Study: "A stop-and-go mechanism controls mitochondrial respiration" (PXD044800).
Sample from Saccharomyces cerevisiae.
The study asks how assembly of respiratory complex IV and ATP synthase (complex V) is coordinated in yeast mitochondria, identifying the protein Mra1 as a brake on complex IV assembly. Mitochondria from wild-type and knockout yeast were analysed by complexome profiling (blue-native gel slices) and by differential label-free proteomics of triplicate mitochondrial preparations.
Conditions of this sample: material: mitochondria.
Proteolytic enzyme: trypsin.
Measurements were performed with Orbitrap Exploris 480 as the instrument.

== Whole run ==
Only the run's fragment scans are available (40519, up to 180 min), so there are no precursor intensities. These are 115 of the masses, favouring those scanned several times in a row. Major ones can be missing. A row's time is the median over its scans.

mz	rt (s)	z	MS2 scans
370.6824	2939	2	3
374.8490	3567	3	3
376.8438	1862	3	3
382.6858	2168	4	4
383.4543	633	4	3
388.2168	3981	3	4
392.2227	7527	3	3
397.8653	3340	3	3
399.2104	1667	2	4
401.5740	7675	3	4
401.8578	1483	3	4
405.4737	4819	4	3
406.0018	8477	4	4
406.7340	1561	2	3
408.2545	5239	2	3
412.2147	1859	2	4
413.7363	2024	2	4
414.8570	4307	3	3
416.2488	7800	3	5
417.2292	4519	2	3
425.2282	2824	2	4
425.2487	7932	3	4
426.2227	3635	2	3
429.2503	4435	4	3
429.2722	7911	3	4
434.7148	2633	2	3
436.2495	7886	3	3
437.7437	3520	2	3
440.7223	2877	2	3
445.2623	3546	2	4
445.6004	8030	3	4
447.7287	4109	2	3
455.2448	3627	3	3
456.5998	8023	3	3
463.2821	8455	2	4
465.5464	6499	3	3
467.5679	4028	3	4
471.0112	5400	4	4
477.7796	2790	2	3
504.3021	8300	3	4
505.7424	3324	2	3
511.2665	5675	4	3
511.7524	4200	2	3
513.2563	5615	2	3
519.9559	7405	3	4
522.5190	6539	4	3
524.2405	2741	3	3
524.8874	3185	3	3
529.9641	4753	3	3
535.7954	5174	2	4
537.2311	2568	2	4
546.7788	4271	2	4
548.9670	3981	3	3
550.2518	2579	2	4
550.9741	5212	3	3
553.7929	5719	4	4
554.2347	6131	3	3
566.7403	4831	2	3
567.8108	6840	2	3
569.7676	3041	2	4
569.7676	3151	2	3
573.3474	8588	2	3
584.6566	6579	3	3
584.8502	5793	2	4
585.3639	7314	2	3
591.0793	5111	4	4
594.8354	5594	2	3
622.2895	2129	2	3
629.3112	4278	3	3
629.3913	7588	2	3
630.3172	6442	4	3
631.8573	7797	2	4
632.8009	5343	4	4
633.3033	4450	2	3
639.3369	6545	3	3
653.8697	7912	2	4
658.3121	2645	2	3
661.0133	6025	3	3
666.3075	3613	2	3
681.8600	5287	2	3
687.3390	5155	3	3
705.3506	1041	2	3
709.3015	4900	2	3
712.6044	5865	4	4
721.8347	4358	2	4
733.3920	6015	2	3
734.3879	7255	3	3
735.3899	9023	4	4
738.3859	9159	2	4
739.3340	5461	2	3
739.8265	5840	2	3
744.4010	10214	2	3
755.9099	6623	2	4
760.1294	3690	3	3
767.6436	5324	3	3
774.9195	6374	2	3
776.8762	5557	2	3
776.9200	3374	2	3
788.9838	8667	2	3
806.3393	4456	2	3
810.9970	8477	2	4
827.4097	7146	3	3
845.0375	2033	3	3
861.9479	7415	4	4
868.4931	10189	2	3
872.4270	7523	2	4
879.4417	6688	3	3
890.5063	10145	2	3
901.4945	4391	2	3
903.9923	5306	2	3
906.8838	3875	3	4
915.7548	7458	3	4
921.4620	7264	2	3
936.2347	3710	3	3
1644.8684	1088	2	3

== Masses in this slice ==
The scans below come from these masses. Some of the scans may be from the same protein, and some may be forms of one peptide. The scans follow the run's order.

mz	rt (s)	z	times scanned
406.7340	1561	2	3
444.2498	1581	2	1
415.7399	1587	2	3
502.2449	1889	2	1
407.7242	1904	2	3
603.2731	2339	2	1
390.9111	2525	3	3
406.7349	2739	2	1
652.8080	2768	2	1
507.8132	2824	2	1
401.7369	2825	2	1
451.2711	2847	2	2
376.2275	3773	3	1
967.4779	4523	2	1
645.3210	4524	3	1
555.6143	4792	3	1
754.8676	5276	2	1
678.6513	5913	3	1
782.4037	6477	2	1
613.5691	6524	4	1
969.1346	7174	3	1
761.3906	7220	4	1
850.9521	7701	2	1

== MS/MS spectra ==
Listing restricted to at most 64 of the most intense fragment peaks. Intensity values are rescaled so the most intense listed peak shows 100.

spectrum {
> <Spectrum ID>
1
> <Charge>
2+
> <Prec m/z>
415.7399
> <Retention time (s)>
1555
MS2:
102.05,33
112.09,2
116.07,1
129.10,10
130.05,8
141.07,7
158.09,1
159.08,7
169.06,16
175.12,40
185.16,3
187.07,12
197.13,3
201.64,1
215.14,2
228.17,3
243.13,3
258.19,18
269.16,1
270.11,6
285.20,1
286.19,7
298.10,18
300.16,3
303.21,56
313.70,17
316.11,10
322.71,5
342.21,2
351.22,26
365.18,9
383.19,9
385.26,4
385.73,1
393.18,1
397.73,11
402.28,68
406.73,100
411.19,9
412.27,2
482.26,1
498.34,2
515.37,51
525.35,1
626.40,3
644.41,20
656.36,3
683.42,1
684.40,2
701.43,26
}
Sequences that fit:
1. EGELVKR, high
From: ATP synthase subunit alpha, mitochondrial (ATP1, P07251)
Assigned peaks:
* 102.05 = a1
* 112.09 = imm R-NH3
* 158.09 = y1-NH3
* 159.08 = a2
* 169.06 = b2-H2O
* 175.12 = y1
* 187.07 = b2
* 215.14 = internal EL-CO
* 228.17 = internal VK
* 243.13 = internal EL
* 258.19 = y4^2
* 285.20 = y2-H2O
* 286.19 = y2-NH3
* 298.10 = b3-H2O
* 300.16 = internal GEL
* 303.21 = y2
* 313.70 = y5-H2O^2
* 316.11 = b3
* 322.71 = y5^2
* 342.21 = y6-H2O^2
* 351.22 = y6^2
* 385.26 = y3-NH3
* 402.28 = y3
* 406.73 = p-H2O^2
* 411.19 = b4-H2O
* 498.34 = y4-NH3
* 515.37 = y4
* 626.40 = y5-H2O
* 644.41 = y5
* 656.36 = b6
* 683.42 = y6-H2O
* 684.40 = y6-NH3
* 701.43 = y6

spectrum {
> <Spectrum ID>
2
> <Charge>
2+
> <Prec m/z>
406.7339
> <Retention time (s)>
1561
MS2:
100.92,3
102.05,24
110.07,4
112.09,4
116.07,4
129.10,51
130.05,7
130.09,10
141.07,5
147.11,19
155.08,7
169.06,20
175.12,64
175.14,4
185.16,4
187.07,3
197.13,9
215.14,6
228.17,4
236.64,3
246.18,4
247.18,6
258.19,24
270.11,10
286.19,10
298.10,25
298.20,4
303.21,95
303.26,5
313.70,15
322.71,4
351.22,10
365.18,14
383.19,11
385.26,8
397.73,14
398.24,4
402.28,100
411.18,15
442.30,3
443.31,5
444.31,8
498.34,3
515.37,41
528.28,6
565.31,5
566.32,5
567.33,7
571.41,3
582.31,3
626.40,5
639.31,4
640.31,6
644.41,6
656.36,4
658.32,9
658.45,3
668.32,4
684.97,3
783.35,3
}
Sequences that fit: unknown

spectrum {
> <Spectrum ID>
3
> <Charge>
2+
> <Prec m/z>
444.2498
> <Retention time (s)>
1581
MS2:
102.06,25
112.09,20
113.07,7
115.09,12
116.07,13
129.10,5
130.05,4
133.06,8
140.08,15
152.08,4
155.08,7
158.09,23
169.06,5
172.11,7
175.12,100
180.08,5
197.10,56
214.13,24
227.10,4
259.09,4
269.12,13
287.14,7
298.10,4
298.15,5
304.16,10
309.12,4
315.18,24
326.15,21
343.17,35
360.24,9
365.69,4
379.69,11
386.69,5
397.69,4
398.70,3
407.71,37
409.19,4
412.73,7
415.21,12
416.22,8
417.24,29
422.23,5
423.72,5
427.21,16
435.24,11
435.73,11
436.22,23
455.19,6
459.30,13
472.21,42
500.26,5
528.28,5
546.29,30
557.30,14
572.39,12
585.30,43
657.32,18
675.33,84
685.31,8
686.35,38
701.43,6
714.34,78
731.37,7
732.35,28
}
Compared with scan 1, this peptide measures about 57.02 Da heavier. Recurring here: that scan's y1. Shifted by that mass: that scan's y2 to 360.24, y3 to 459.30, y4 to 572.39, y5 to 701.43.
Sequences that fit:
1. EGELVK[Carbamidomethyl]R, medium
From: ATP synthase subunit alpha, mitochondrial (ATP1, P07251), if the peptide is right
Assigned peaks:
* 102.06 = a1
* 112.09 = imm R-NH3
* 158.09 = y1-NH3
* 169.06 = b2-H2O
* 175.12 = y1
* 298.10 = b3-H2O
* 360.24 = y2
* 435.24 = p-H2O^2
* 459.30 = y3
* 572.39 = y4
* 701.43 = y5

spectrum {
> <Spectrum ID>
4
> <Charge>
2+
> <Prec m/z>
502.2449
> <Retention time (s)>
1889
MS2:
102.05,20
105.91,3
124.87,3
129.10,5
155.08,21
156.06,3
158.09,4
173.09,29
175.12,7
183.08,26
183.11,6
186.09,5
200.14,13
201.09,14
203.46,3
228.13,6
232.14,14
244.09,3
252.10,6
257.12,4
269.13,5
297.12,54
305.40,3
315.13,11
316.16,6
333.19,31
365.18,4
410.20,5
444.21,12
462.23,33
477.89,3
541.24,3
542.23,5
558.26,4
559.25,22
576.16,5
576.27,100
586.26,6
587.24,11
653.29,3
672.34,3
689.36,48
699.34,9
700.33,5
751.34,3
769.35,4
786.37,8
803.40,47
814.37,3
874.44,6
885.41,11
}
Sequences that fit:
1. EANLNETGR, high
From: ATP synthase subunit alpha, mitochondrial (ATP1, P07251)
Assigned peaks:
* 102.05 = a1
* 158.09 = y1-NH3
* 173.09 = a2
* 175.12 = y1
* 183.08 = b2-H2O
* 186.09 = internal AN
* 200.14 = internal NL-CO
* 201.09 = b2
* 228.13 = internal NL
* 232.14 = y2
* 244.09 = internal NE
* 297.12 = b3-H2O
* 315.13 = b3
* 316.16 = y3-NH3
* 333.19 = y3
* 410.20 = b4-H2O
* 444.21 = y4-H2O
* 462.23 = y4
* 558.26 = y5-H2O
* 559.25 = y5-NH3
* 576.27 = y5
* 653.29 = b6-H2O
* 672.34 = y6-NH3
* 689.36 = y6
* 786.37 = y7-NH3
* 803.40 = y7
* 874.44 = y8

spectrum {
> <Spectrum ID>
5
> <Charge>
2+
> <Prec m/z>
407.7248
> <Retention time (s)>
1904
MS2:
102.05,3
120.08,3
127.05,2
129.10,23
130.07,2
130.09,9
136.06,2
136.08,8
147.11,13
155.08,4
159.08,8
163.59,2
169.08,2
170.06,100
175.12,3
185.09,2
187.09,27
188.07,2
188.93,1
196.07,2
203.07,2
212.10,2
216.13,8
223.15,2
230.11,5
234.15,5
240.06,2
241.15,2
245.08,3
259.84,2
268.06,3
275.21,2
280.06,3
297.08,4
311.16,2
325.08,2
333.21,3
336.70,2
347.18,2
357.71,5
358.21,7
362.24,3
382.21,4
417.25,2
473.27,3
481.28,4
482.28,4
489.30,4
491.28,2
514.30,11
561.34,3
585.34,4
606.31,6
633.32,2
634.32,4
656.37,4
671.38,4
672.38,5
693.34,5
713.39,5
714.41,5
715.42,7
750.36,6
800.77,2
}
Sequences that fit:
1. TGAAPIER, fairly high
From: ADP,ATP carrier protein 1 (AAC1, P04710)
Assigned peaks:
* 102.05 = imm E
* 159.08 = b2
* 175.12 = y1
* 212.10 = b3-H2O
* 230.11 = b3
* 417.25 = y3
* 514.30 = y4
* 585.34 = y5
* 656.37 = y6
* 713.39 = y7

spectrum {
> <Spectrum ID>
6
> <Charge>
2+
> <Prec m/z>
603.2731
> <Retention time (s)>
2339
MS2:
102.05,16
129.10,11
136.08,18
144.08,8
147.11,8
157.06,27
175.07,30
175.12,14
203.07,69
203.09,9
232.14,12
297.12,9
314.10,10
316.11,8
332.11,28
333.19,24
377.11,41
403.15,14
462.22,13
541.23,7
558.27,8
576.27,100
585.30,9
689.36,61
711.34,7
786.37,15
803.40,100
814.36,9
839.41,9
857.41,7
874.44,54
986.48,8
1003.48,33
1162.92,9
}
Against scan 4, this peptide measures about 202.06 Da heavier. Shared peaks include that scan's y1, y2, y3, y5, y6, y7 and y8. Moved by the same mass: that scan's b2 to 403.15 (b4 here).
Sequences that fit:
1. SDEANLNETGR, high
From: ATP synthase subunit alpha, mitochondrial (ATP1, P07251)
Assigned peaks:
* 102.05 = imm E
* 175.07 = a2
* 175.12 = y1
* 203.07 = b2
* 232.14 = y2
* 314.10 = b3-H2O
* 316.11 = internal DEA
* 332.11 = b3
* 333.19 = y3
* 403.15 = b4
* 558.27 = y5-H2O
* 576.27 = y5
* 689.36 = y6
* 786.37 = y7-NH3
* 803.40 = y7
* 857.41 = y8-NH3
* 874.44 = y8
* 1003.48 = y9

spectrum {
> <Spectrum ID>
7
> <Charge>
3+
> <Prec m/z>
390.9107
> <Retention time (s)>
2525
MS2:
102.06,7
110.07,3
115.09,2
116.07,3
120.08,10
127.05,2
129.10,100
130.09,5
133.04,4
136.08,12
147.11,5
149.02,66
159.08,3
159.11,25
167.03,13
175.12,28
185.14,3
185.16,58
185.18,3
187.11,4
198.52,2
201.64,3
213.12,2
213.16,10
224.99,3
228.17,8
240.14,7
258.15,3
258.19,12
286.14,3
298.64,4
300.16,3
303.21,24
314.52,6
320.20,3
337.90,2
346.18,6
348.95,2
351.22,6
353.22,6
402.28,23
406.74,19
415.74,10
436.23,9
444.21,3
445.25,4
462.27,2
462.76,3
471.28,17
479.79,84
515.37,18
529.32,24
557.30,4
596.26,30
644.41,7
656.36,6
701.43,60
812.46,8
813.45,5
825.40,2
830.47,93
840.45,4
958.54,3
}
Relative to scan 1, this peptide measures about 340.25 Da heavier. Shared peaks include that scan's y1, y2, y3, y4, y4^2, y5, y6 and y6^2. Shifted by that mass: scan 1's b3 to 656.36 (b6 here).
Sequences that fit:
1. LVKEGELVKR, high
From: ATP synthase subunit alpha, mitochondrial (ATP1, P07251)
Assigned peaks:
* 102.06 = imm E
* 175.12 = y1
* 185.16 = a2
* 201.64 = y3^2
* 213.16 = b2
* 228.17 = internal VK
* 258.19 = y4^2
* 300.16 = internal GEL
* 303.21 = y2
* 320.20 = y8^3
* 351.22 = y6^2
* 353.22 = y9^3
* 402.28 = y3
* 406.74 = y7-H2O^2
* 415.74 = y7^2
* 444.21 = internal KEGE
* 471.28 = y8-NH3^2
* 479.79 = y8^2
* 515.37 = y4
* 529.32 = y9^2
* 644.41 = y5
* 656.36 = b6
* 701.43 = y6
* 812.46 = y7-H2O
* 830.47 = y7

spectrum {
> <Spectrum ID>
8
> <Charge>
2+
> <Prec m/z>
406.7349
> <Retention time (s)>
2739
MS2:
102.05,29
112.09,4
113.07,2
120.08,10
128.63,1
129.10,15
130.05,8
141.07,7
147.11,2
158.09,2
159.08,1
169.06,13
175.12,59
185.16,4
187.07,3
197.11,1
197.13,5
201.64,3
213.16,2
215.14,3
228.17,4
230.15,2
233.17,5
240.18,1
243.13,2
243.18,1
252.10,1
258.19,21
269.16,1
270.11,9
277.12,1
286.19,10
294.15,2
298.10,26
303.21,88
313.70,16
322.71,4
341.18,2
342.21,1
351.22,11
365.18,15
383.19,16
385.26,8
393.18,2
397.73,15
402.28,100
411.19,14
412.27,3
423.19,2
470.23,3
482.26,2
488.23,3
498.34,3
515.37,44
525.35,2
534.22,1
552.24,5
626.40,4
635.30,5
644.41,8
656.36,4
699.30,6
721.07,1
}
Sequences that fit: unassigned

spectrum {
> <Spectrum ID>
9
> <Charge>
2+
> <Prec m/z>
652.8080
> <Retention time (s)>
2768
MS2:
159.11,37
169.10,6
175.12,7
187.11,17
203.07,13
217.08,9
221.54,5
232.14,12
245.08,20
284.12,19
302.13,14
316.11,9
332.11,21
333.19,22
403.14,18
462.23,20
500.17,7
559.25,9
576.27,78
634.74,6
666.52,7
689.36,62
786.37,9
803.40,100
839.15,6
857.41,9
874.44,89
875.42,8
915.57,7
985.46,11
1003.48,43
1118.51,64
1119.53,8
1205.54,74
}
Relative to scan 6, the neutral mass is about 99.07 Da heavier. Shared peaks include that scan's y1, y2, y3, y5, y6, y7, y8 and y9. Shifted by that mass: scan 6's b2 to 302.13 (b3 here).
Sequences that fit:
1. VSDEANLNETGR, high
From: ATP synthase subunit alpha, mitochondrial (ATP1, P07251)
Assigned peaks:
* 159.11 = a2
* 169.10 = b2-H2O
* 175.12 = y1
* 187.11 = b2
* 203.07 = internal SD
* 217.08 = internal DE-CO
* 232.14 = y2
* 245.08 = internal DE
* 284.12 = b3-H2O
* 302.13 = b3
* 316.11 = internal DEA
* 332.11 = internal SDE
* 333.19 = y3
* 403.14 = internal SDEA
* 462.23 = y4
* 559.25 = y5-NH3
* 576.27 = y5
* 689.36 = y6
* 786.37 = y7-NH3
* 803.40 = y7
* 857.41 = y8-NH3
* 874.44 = y8
* 985.46 = y9-H2O
* 1003.48 = y9
* 1118.51 = y10
* 1205.54 = y11

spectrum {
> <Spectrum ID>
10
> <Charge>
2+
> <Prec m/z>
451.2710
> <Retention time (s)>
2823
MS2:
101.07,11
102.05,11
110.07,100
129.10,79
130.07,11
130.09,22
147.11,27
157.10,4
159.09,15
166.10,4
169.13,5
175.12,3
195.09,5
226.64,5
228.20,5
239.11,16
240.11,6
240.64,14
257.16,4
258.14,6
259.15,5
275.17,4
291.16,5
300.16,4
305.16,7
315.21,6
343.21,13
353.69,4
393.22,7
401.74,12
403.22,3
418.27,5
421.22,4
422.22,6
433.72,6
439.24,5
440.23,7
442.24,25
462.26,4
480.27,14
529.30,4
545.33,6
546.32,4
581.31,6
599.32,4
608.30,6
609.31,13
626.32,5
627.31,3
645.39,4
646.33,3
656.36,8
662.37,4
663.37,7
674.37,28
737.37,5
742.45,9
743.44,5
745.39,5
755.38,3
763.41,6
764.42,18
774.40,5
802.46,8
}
Sequences that fit:
1. VKEGELVK, high
From: ATP synthase subunit alpha, mitochondrial (ATP1, P07251)
Assigned peaks:
* 102.05 = imm E
* 129.10 = y1-H2O
* 130.09 = y1-NH3
* 147.11 = y1
* 393.22 = y7-NH3^2
* 401.74 = y7^2
* 545.33 = y5
* 656.36 = b6
* 674.37 = y6
* 802.46 = y7

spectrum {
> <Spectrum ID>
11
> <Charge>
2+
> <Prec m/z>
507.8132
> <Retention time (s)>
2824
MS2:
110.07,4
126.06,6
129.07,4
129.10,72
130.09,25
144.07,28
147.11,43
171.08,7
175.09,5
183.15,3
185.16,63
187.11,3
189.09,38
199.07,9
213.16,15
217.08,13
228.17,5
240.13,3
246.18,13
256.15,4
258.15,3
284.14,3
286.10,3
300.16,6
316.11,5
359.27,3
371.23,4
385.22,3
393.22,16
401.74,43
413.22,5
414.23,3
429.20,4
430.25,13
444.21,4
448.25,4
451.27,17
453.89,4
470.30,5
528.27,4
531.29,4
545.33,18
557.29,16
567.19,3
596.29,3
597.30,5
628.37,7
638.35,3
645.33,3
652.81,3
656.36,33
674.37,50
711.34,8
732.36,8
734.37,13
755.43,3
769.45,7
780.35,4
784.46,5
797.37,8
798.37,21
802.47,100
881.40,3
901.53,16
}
Against scan 10, this peptide measures about 113.08 Da heavier. Shared peaks include scan 10's y1, y5, y6, y7 and y7^2. Moved by the same mass: scan 10's b6 to 769.45 (b7 here).
Sequences that fit:
1. LVKEGELVK, high
From: ATP synthase subunit alpha, mitochondrial (ATP1, P07251)
Assigned peaks:
* 129.10 = y1-H2O
* 130.09 = y1-NH3
* 147.11 = y1
* 185.16 = a2
* 213.16 = b2
* 228.17 = y2-H2O
* 246.18 = y2
* 300.16 = internal GEL
* 316.11 = internal EGE
* 359.27 = y3
* 393.22 = y7-NH3^2
* 401.74 = y7^2
* 429.20 = internal EGEL
* 444.21 = internal KEGE
* 451.27 = y8^2
* 470.30 = b4
* 545.33 = y5
* 628.37 = a6
* 638.35 = b6-H2O
* 656.36 = b6
* 674.37 = y6
* 769.45 = b7
* 784.46 = y7-H2O
* 802.47 = y7
* 901.53 = y8

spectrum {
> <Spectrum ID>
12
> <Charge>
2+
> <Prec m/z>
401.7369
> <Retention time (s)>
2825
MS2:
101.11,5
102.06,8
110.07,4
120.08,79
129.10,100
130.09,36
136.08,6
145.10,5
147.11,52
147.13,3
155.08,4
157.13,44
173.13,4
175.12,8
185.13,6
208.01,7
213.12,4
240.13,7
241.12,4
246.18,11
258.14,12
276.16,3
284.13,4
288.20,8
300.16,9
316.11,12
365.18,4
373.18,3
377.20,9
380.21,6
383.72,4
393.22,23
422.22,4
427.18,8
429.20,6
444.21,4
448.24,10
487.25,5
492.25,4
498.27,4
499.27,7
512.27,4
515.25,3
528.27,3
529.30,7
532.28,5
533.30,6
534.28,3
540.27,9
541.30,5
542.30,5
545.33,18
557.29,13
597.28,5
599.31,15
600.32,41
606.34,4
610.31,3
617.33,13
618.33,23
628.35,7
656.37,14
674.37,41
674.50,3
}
Against scan 10, the neutral mass is about 99.07 Da lighter. The peaks in common include that scan's y1, y5 and y6. Shifted by that mass: that scan's b6 to 557.29 (b5 here).
Sequences that fit:
1. KEGELVK, fairly high
From: ATP synthase subunit alpha, mitochondrial (ATP1, P07251)
Assigned peaks:
* 101.11 = a1
* 102.06 = imm E
* 129.10 = y1-H2O
* 130.09 = y1-NH3
* 147.11 = y1
* 240.13 = b2-H2O
* 241.12 = b2-NH3
* 246.18 = y2
* 258.14 = b2
* 300.16 = internal GEL
* 316.11 = internal EGE
* 393.22 = p-NH3^2
* 427.18 = b4-NH3
* 429.20 = internal EGEL
* 444.21 = b4
* 529.30 = a5
* 540.27 = b5-NH3
* 545.33 = y5
* 557.29 = b5
* 656.37 = b6
* 674.37 = y6

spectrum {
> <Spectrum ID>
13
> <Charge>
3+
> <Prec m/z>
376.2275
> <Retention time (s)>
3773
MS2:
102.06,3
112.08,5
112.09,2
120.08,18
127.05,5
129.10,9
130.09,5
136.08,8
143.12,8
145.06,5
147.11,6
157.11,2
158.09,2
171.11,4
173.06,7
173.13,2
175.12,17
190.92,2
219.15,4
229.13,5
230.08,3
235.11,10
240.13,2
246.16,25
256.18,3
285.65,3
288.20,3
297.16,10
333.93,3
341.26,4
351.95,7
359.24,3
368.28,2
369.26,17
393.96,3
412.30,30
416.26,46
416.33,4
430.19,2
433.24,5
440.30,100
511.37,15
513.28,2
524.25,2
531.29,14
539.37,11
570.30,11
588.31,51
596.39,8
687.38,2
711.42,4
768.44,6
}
Sequences that fit:
1. RVLAVGDGIAR, high
From: ATP synthase subunit alpha, mitochondrial (ATP1, P07251)
Assigned peaks:
* 112.09 = imm R-NH3
* 120.08 = b2-NH3^2
* 143.12 = internal AV-CO
* 145.06 = internal GD-CO
* 157.11 = y1-H2O
* 158.09 = y1-NH3
* 171.11 = internal AV
* 173.06 = internal GD
* 175.12 = y1
* 229.13 = y2-NH3
* 230.08 = internal GDG
* 246.16 = y2
* 256.18 = b2
* 285.65 = y6-H2O^2
* 341.26 = a3
* 359.24 = y3
* 369.26 = b3
* 412.30 = a4
* 416.26 = y4
* 440.30 = b4
* 511.37 = a5
* 513.28 = y5-H2O
* 531.29 = y5
* 539.37 = b5
* 570.30 = y6-H2O
* 588.31 = y6
* 596.39 = b6
* 687.38 = y7
* 711.42 = b7
* 768.44 = b8

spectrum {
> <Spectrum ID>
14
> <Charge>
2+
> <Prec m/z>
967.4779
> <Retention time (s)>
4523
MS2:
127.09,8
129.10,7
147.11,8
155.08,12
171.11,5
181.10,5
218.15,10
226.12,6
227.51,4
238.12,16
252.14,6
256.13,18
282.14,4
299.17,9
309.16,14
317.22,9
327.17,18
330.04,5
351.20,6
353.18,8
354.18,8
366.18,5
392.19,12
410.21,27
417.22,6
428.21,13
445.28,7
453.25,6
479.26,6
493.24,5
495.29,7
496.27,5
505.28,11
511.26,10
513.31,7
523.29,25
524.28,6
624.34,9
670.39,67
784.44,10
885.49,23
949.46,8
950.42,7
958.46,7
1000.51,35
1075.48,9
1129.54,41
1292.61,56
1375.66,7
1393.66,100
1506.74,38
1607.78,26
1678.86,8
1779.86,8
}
Sequences that fit:
1. GPTATITYEDTNPQQVAK, high
From: Large ribosomal subunit protein uL10m (MRPL11, P36521)
Assigned peaks:
* 127.09 = a2
* 129.10 = y1-H2O
* 147.11 = y1
* 155.08 = b2
* 171.11 = internal VA
* 218.15 = y2
* 226.12 = internal PQ
* 238.12 = b3-H2O
* 256.13 = b3
* 299.17 = a4
* 309.16 = b4-H2O
* 317.22 = y3
* 327.17 = b4
* 354.18 = internal PQQ
* 410.21 = b5-H2O
* 428.21 = b5
* 445.28 = y4
* 453.25 = internal PQQV
* 523.29 = b6-H2O
* 524.28 = internal PQQVA
* 624.34 = b7-H2O
* 670.39 = y6
* 784.44 = y7
* 885.49 = y8
* 958.46 = p-H2O^2
* 1000.51 = y9
* 1129.54 = y10
* 1292.61 = y11
* 1375.66 = y12-H2O
* 1393.66 = y12
* 1506.74 = y13
* 1607.78 = y14
* 1678.86 = y15
* 1779.86 = y16

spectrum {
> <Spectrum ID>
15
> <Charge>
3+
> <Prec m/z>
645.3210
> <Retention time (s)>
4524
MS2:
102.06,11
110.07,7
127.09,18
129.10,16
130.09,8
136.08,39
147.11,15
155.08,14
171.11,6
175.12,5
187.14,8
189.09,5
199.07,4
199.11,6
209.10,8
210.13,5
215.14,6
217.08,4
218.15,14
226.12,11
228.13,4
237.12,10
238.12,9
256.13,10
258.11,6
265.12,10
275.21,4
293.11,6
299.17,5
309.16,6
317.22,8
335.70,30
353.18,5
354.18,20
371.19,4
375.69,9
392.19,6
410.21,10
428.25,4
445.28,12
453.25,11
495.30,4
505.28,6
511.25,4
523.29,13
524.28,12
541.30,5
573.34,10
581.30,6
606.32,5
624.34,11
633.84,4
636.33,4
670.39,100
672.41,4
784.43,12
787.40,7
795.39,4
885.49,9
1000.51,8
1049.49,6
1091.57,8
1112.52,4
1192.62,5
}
Same neutral mass as scan 14, in a different charge state and at about the same time. Shared peaks include scan 14's y1, y2, y3, y4, y6, y7, y8 and y9.
Sequences that fit:
1. GPTATITYEDTNPQQVAK, high
From: Large ribosomal subunit protein uL10m (MRPL11, P36521)
Assigned peaks:
* 102.06 = imm E
* 127.09 = a2
* 129.10 = y1-H2O
* 130.09 = y1-NH3
* 136.08 = imm Y
* 147.11 = y1
* 155.08 = b2
* 171.11 = internal VA
* 187.14 = internal TI-CO
* 189.09 = internal DT-CO
* 199.07 = internal DT-H2O
* 199.11 = internal PT
* 215.14 = internal TI
* 217.08 = internal DT
* 218.15 = y2
* 226.12 = internal PQ
* 228.13 = a3
* 237.12 = internal TY-CO
* 238.12 = b3-H2O
* 256.13 = b3
* 265.12 = internal TY
* 293.11 = internal YE
* 299.17 = internal QVA
* 309.16 = b4-H2O
* 317.22 = y3
* 335.70 = y6^2
* 354.18 = internal PQQ
* 371.19 = internal PTAT
* 410.21 = b5-H2O
* 428.25 = y4-NH3
* 445.28 = y4
* 453.25 = internal PQQV
* 523.29 = b6-H2O
* 524.28 = internal PQQVA
* 541.30 = b6
* 573.34 = y5
* 624.34 = b7-H2O
* 670.39 = y6
* 784.43 = y7
* 787.40 = b8-H2O
* 795.39 = y14-H2O^2
* 885.49 = y8
* 1000.51 = y9
* 1049.49 = b10
* 1112.52 = y10-NH3

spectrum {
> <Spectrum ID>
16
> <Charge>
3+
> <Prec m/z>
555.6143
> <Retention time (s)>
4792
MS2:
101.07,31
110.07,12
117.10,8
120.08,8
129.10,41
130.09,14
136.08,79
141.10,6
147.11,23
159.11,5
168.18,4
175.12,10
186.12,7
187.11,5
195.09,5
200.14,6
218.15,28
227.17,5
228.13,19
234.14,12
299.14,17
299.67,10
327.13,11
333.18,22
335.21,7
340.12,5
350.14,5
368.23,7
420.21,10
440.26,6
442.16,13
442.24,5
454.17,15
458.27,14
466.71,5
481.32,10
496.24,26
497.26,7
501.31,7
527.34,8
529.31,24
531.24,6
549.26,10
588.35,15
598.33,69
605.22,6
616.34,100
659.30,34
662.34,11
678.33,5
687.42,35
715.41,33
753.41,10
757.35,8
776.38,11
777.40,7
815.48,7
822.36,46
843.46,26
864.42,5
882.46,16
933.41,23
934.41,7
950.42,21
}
Sequences that fit:
1. RLSTASVQYYYDAK, high
From: MICOS subunit MIC26 (MIC26, P50087)
Assigned peaks:
* 101.07 = imm Q
* 129.10 = y1-H2O
* 130.09 = y1-NH3
* 136.08 = imm Y
* 147.11 = y1
* 159.11 = internal SV-CO
* 187.11 = internal SV
* 200.14 = y2-H2O
* 218.15 = y2
* 228.13 = internal VQ
* 299.14 = internal YY-CO
* 299.67 = b6-H2O^2
* 327.13 = internal YY
* 333.18 = y3
* 350.14 = internal YDA
* 440.26 = b4-H2O
* 442.16 = internal YYD
* 458.27 = b4
* 466.71 = y7-H2O^2
* 496.24 = y4
* 501.31 = a5
* 529.31 = b5
* 588.35 = a6
* 598.33 = b6-H2O
* 605.22 = internal YYYD
* 616.34 = b6
* 659.30 = y5
* 687.42 = a7
* 715.41 = b7
* 822.36 = y6
* 843.46 = b8
* 933.41 = y7-NH3
* 950.42 = y7

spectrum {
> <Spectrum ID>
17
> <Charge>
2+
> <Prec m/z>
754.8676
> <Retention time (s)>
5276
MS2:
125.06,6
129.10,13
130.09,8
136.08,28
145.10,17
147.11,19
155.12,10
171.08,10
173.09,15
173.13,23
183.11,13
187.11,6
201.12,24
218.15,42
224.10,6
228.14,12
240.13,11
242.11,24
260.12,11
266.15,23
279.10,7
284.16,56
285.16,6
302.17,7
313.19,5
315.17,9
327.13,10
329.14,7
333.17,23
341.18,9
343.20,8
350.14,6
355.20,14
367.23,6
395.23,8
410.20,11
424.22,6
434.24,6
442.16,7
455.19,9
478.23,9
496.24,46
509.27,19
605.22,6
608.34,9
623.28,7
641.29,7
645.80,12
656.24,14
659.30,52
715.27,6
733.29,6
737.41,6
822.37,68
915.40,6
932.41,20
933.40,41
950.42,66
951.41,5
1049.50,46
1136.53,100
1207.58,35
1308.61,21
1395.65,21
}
Relative to scan 16, this peptide measures about 156.10 Da lighter. The peaks in common include that scan's y1, y2, y3, y4, y5, y6 and y7. Moved by the same mass: that scan's b4 to 302.17 (b3 here).
Sequences that fit:
1. LSTASVQYYYDAK, high
From: MICOS subunit MIC26 (MIC26, P50087)
Assigned peaks:
* 129.10 = y1-H2O
* 130.09 = y1-NH3
* 136.08 = imm Y
* 145.10 = internal TA-CO
* 147.11 = y1
* 173.09 = internal TA
* 173.13 = a2
* 183.11 = b2-H2O
* 187.11 = internal SV
* 201.12 = b2
* 218.15 = y2
* 228.14 = internal VQ
* 242.11 = internal STA-H2O
* 260.12 = internal STA
* 279.10 = internal YD
* 284.16 = b3-H2O
* 302.17 = b3
* 315.17 = y3-H2O
* 327.13 = internal YY
* 333.17 = y3
* 350.14 = internal YDA
* 355.20 = b4-H2O
* 442.16 = internal YYD
* 455.19 = internal QYY
* 478.23 = y4-H2O
* 496.24 = y4
* 641.29 = y5-H2O
* 645.80 = y11-H2O^2
* 659.30 = y5
* 822.37 = y6
* 932.41 = y7-H2O
* 933.40 = y7-NH3
* 950.42 = y7
* 1049.50 = y8
* 1136.53 = y9
* 1207.58 = y10
* 1308.61 = y11
* 1395.65 = y12

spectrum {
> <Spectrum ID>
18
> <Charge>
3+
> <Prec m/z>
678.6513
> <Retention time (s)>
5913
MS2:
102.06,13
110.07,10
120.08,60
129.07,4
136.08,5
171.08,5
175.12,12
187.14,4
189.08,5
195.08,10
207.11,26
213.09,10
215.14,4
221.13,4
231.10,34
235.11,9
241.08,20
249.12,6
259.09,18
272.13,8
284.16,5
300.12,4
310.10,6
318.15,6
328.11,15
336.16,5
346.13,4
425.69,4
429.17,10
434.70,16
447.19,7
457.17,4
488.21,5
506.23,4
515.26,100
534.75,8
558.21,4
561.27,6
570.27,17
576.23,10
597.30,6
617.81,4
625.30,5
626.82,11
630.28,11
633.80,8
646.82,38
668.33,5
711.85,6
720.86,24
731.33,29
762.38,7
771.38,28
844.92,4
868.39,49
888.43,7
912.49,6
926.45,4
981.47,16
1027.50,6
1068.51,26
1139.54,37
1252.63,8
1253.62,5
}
Sequences that fit:
1. EESFTSTIASLHTDPNER, high
From: MICOS subunit MIC26 (MIC26, P50087)
Assigned peaks:
* 102.06 = a1
* 110.07 = imm H
* 120.08 = imm F
* 175.12 = y1
* 187.14 = internal TI-CO
* 207.11 = internal SF-CO
* 213.09 = internal DP
* 215.14 = internal TI
* 231.10 = a2
* 235.11 = internal SF
* 241.08 = b2-H2O
* 249.12 = y4-H2O^2
* 259.09 = b2
* 318.15 = internal SFT-H2O
* 328.11 = b3-H2O
* 336.16 = internal SFT
* 346.13 = b3
* 425.69 = y7-H2O^2
* 434.70 = y7^2
* 515.26 = y4
* 534.75 = y9^2
* 561.27 = y10-H2O^2
* 570.27 = y10^2
* 576.23 = b5-H2O
* 617.81 = y11-H2O^2
* 626.82 = y11^2
* 630.28 = y5
* 668.33 = y12-H2O^2
* 711.85 = y13-H2O^2
* 720.86 = y13^2
* 731.33 = y6
* 762.38 = y14-H2O^2
* 771.38 = y14^2
* 844.92 = y15^2
* 868.39 = y7
* 888.43 = y16^2
* 981.47 = y8
* 1068.51 = y9
* 1139.54 = y10
* 1252.63 = y11

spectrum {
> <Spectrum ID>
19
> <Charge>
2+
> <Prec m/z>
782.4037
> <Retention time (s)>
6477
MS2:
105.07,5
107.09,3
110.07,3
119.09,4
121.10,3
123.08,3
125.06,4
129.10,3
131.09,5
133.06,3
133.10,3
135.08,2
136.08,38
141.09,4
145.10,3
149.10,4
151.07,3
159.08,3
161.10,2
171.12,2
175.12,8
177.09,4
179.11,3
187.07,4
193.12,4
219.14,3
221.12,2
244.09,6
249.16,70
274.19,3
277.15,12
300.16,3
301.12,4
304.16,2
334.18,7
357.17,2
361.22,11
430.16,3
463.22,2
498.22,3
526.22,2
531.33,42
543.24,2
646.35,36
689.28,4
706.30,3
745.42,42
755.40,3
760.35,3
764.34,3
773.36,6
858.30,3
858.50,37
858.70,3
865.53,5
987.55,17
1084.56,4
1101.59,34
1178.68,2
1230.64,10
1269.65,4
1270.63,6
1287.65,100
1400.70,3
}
Sequences that fit:
1. YIGENELVDGISVR, high
From: MICOS subunit MIC26 (MIC26, P50087)
Assigned peaks:
* 136.08 = imm Y
* 175.12 = y1
* 187.07 = internal GE
* 244.09 = internal EN
* 249.16 = a2
* 274.19 = y2
* 277.15 = b2
* 300.16 = internal IGE
* 301.12 = internal GEN
* 334.18 = b3
* 361.22 = y3
* 430.16 = internal GENE
* 463.22 = b4
* 531.33 = y5
* 646.35 = y6
* 689.28 = b6-NH3
* 706.30 = b6
* 745.42 = y7
* 858.50 = y8
* 987.55 = y9
* 1084.56 = y10-NH3
* 1101.59 = y10
* 1230.64 = y11
* 1269.65 = y12-H2O
* 1270.63 = y12-NH3
* 1287.65 = y12

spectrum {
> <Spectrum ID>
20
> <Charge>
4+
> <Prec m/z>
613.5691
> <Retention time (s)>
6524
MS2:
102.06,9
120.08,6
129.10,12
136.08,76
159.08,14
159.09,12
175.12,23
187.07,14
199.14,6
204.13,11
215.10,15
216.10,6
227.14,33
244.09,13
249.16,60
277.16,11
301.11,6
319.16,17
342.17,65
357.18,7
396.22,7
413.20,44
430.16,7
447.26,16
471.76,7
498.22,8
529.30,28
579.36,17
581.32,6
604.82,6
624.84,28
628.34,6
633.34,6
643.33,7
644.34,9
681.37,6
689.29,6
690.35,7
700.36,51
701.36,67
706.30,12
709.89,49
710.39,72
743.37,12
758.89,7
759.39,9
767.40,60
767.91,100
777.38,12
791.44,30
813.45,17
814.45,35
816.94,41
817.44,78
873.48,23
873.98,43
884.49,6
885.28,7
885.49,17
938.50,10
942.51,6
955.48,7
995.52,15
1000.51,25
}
Relative to scan 19, the neutral mass is about 887.45 Da heavier. Shared peaks include that scan's b2, b6 and y1.
Sequences that fit:
1. YIGENELVDGISVRDPDYLKR, high
From: MICOS subunit MIC26 (MIC26, P50087)
Assigned peaks:
* 102.06 = imm E
* 136.08 = imm Y
* 175.12 = y1
* 249.16 = a2
* 277.16 = b2
* 301.11 = internal GEN
* 357.18 = internal NEL
* 396.22 = y6^2
* 430.16 = internal GENE
* 579.36 = y4
* 581.32 = y9^2
* 624.84 = y10^2
* 706.30 = b6
* 709.89 = y12^2
* 710.39 = y12^2 isotope
* 758.89 = y13-NH3^2
* 759.39 = y13-NH3^2 isotope
* 767.40 = y13^2
* 767.91 = y13^2 isotope
* 791.44 = y6
* 816.94 = y14^2
* 817.44 = y14^2 isotope
* 873.48 = y15^2
* 873.98 = y15^2 isotope

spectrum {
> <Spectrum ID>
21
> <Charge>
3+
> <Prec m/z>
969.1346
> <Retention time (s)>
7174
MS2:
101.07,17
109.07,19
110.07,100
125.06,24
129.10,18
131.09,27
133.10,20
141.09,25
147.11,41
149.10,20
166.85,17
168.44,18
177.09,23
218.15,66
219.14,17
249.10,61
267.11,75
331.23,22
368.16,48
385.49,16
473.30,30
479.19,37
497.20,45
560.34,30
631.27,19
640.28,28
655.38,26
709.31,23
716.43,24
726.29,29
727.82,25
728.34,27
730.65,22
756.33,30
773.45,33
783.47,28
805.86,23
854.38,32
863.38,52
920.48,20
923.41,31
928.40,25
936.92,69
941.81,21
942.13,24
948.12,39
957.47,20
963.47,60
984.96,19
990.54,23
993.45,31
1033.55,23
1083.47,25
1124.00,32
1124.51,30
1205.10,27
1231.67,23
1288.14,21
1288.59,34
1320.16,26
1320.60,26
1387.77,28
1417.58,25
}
Sequences that fit:
1. [Acetyl]-SHTETQTQQSHFGVDFLM[Oxidation]GGVSAAIAK, high
From: ADP,ATP carrier protein 1 (AAC1, P04710)
Assigned peaks:
* 101.07 = imm Q
* 110.07 = imm H
* 129.10 = y1-H2O
* 147.11 = y1
* 218.15 = y2
* 267.11 = b2
* 331.23 = y3
* 368.16 = b3
* 473.30 = y5
* 479.19 = b4-H2O
* 497.20 = b4
* 560.34 = y6
* 716.43 = y8
* 727.82 = b12^2
* 756.33 = b13^2
* 773.45 = y9
* 805.86 = b14^2
* 854.38 = b15-H2O^2
* 863.38 = b15^2
* 920.48 = y10
* 928.40 = b16-NH3^2
* 936.92 = b16^2
* 963.47 = p-NH3^3
* 993.45 = b17^2
* 1083.47 = b9
* 1124.00 = b20^2
* 1205.10 = y23^2
* 1231.67 = y13-CH4SO
* 1288.14 = y25-CH4SO^2
* 1320.16 = y25^2
* 1387.77 = y15-CH4SO

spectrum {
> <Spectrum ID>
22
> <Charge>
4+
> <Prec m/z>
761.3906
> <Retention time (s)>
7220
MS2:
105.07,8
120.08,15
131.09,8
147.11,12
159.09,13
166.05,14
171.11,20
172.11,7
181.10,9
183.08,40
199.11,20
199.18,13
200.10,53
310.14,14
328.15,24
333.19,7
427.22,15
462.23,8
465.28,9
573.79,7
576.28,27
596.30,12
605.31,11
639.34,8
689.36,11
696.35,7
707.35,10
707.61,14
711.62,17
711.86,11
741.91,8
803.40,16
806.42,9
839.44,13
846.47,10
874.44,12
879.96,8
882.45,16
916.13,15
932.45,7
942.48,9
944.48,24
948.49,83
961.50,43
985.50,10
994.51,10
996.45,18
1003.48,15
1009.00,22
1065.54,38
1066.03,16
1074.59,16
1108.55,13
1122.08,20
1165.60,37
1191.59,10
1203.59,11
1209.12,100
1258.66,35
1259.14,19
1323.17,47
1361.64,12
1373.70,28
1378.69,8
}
Against scan 9, this peptide measures about 1737.93 Da heavier. Recurring here: scan 9's y3, y4, y5, y6, y7, y8 and y9.
Sequences that fit:
1. AQPTEVSSILEERIKGVSDEANLNETGR, high
From: ATP synthase subunit alpha, mitochondrial (ATP1, P07251)
Assigned peaks:
* 171.11 = internal PT-CO
* 172.11 = a2
* 181.10 = internal PT-H2O
* 183.08 = b2-NH3
* 199.11 = internal PT
* 200.10 = b2
* 310.14 = internal PTE-H2O
* 328.15 = internal PTE
* 333.19 = y3
* 427.22 = internal PTEV
* 462.23 = y4
* 576.28 = y5
* 689.36 = y6
* 711.62 = y26^4
* 711.86 = b13-H2O^2
* 803.40 = y7
* 806.42 = y22^3
* 839.44 = y23^3
* 874.44 = y8
* 879.96 = y16^2
* 882.45 = y24^3
* 916.13 = y25^3
* 944.48 = y17^2
* 948.49 = y26^3
* 1003.48 = y9
* 1009.00 = y18^2
* 1065.54 = y19^2
* 1122.08 = y20^2
* 1165.60 = y21^2
* 1209.12 = y22^2
* 1258.66 = y23^2
* 1323.17 = y24^2
* 1361.64 = y13
* 1373.70 = y25^2
Probably co-isolated: IITHPNFNGNTLDNDIMLIK/3 at m/z 761.73, with y1 147.11, b4 465.28, y7 846.47, y8 961.50, b9 994.51, y9 1074.59, b10 1108.55

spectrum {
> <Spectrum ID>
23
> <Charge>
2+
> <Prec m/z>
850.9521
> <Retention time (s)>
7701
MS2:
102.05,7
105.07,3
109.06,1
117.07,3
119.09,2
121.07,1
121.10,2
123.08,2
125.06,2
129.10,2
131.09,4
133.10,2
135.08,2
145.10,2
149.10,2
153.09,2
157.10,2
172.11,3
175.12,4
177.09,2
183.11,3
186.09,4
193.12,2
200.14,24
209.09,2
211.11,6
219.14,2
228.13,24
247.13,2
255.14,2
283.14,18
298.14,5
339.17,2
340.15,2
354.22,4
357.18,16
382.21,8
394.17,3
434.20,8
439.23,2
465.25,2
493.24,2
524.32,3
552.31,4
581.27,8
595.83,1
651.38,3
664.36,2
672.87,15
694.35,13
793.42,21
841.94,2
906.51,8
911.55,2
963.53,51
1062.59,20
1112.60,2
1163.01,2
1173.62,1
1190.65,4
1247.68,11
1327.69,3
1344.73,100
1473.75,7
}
Sequences that fit:
1. NLEPGQVGIVLFGSDR, high
From: ATP synthase subunit alpha, mitochondrial (ATP1, P07251)
Assigned peaks:
* 102.05 = imm E
* 175.12 = y1
* 186.09 = internal GQ
* 200.14 = a2
* 211.11 = b2-NH3
* 228.13 = b2
* 283.14 = internal PGQ
* 339.17 = b3-H2O
* 340.15 = b3-NH3
* 357.18 = b3
* 382.21 = internal PGQV
* 434.20 = y4
* 439.23 = internal PGQVG
* 493.24 = b5-H2O
* 552.31 = internal PGQVGI
* 581.27 = y5
* 595.83 = y11^2
* 664.36 = y13-NH3^2
* 672.87 = y13^2
* 694.35 = y6
* 793.42 = y7
* 841.94 = p-H2O^2
* 906.51 = y8
* 963.53 = y9
* 1062.59 = y10
* 1173.62 = y11-NH3
* 1190.65 = y11
* 1247.68 = y12
* 1327.69 = y13-NH3
* 1344.73 = y13
* 1473.75 = y14

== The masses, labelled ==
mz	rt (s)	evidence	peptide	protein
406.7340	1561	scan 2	not assigned	-
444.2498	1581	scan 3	EGELVK[Carbamidomethyl]R (uncertain)	ATP1, if the peptide is right
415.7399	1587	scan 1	EGELVKR	ATP1
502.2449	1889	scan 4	EANLNETGR	ATP1
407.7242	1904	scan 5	TGAAPIER	AAC1
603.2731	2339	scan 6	SDEANLNETGR	ATP1
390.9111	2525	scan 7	LVKEGELVKR	ATP1
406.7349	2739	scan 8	not assigned	-
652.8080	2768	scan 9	VSDEANLNETGR	ATP1
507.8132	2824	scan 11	LVKEGELVK	ATP1
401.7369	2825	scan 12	KEGELVK	ATP1
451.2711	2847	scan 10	VKEGELVK	ATP1
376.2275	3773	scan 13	RVLAVGDGIAR	ATP1
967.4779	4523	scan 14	GPTATITYEDTNPQQVAK	MRPL11
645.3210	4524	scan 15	GPTATITYEDTNPQQVAK	MRPL11
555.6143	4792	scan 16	RLSTASVQYYYDAK	MIC26
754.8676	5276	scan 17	LSTASVQYYYDAK	MIC26
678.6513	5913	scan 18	EESFTSTIASLHTDPNER	MIC26
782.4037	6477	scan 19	YIGENELVDGISVR	MIC26
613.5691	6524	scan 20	YIGENELVDGISVRDPDYLKR	MIC26
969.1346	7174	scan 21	[Acetyl]-SHTETQTQQSHFGVDFLM[Oxidation]GGVSAAIAK	AAC1
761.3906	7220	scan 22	AQPTEVSSILEERIKGVSDEANLNETGR	ATP1
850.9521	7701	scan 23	NLEPGQVGIVLFGSDR	ATP1

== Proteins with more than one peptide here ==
- Scans 1, 4, 6, 7, 9, 10, 11, 12, 13, 22 and 23: 11 peptides of ATP synthase subunit alpha, mitochondrial (ATP1, P07251). These scans cover residues 40-77 and 102-127 of its 545 residues. Scan 3 may belong here too.
- Scans 5 and 21: 2 peptides of ADP,ATP carrier protein 1 (AAC1, P04710). These scans cover residues 2-36 of its 309 residues.
- Scans 16, 17, 18, 19 and 20: 5 peptides of MICOS subunit MIC26 (MIC26, P50087). These scans cover residues 51-71, 102-119 and 197-210 of its 233 residues.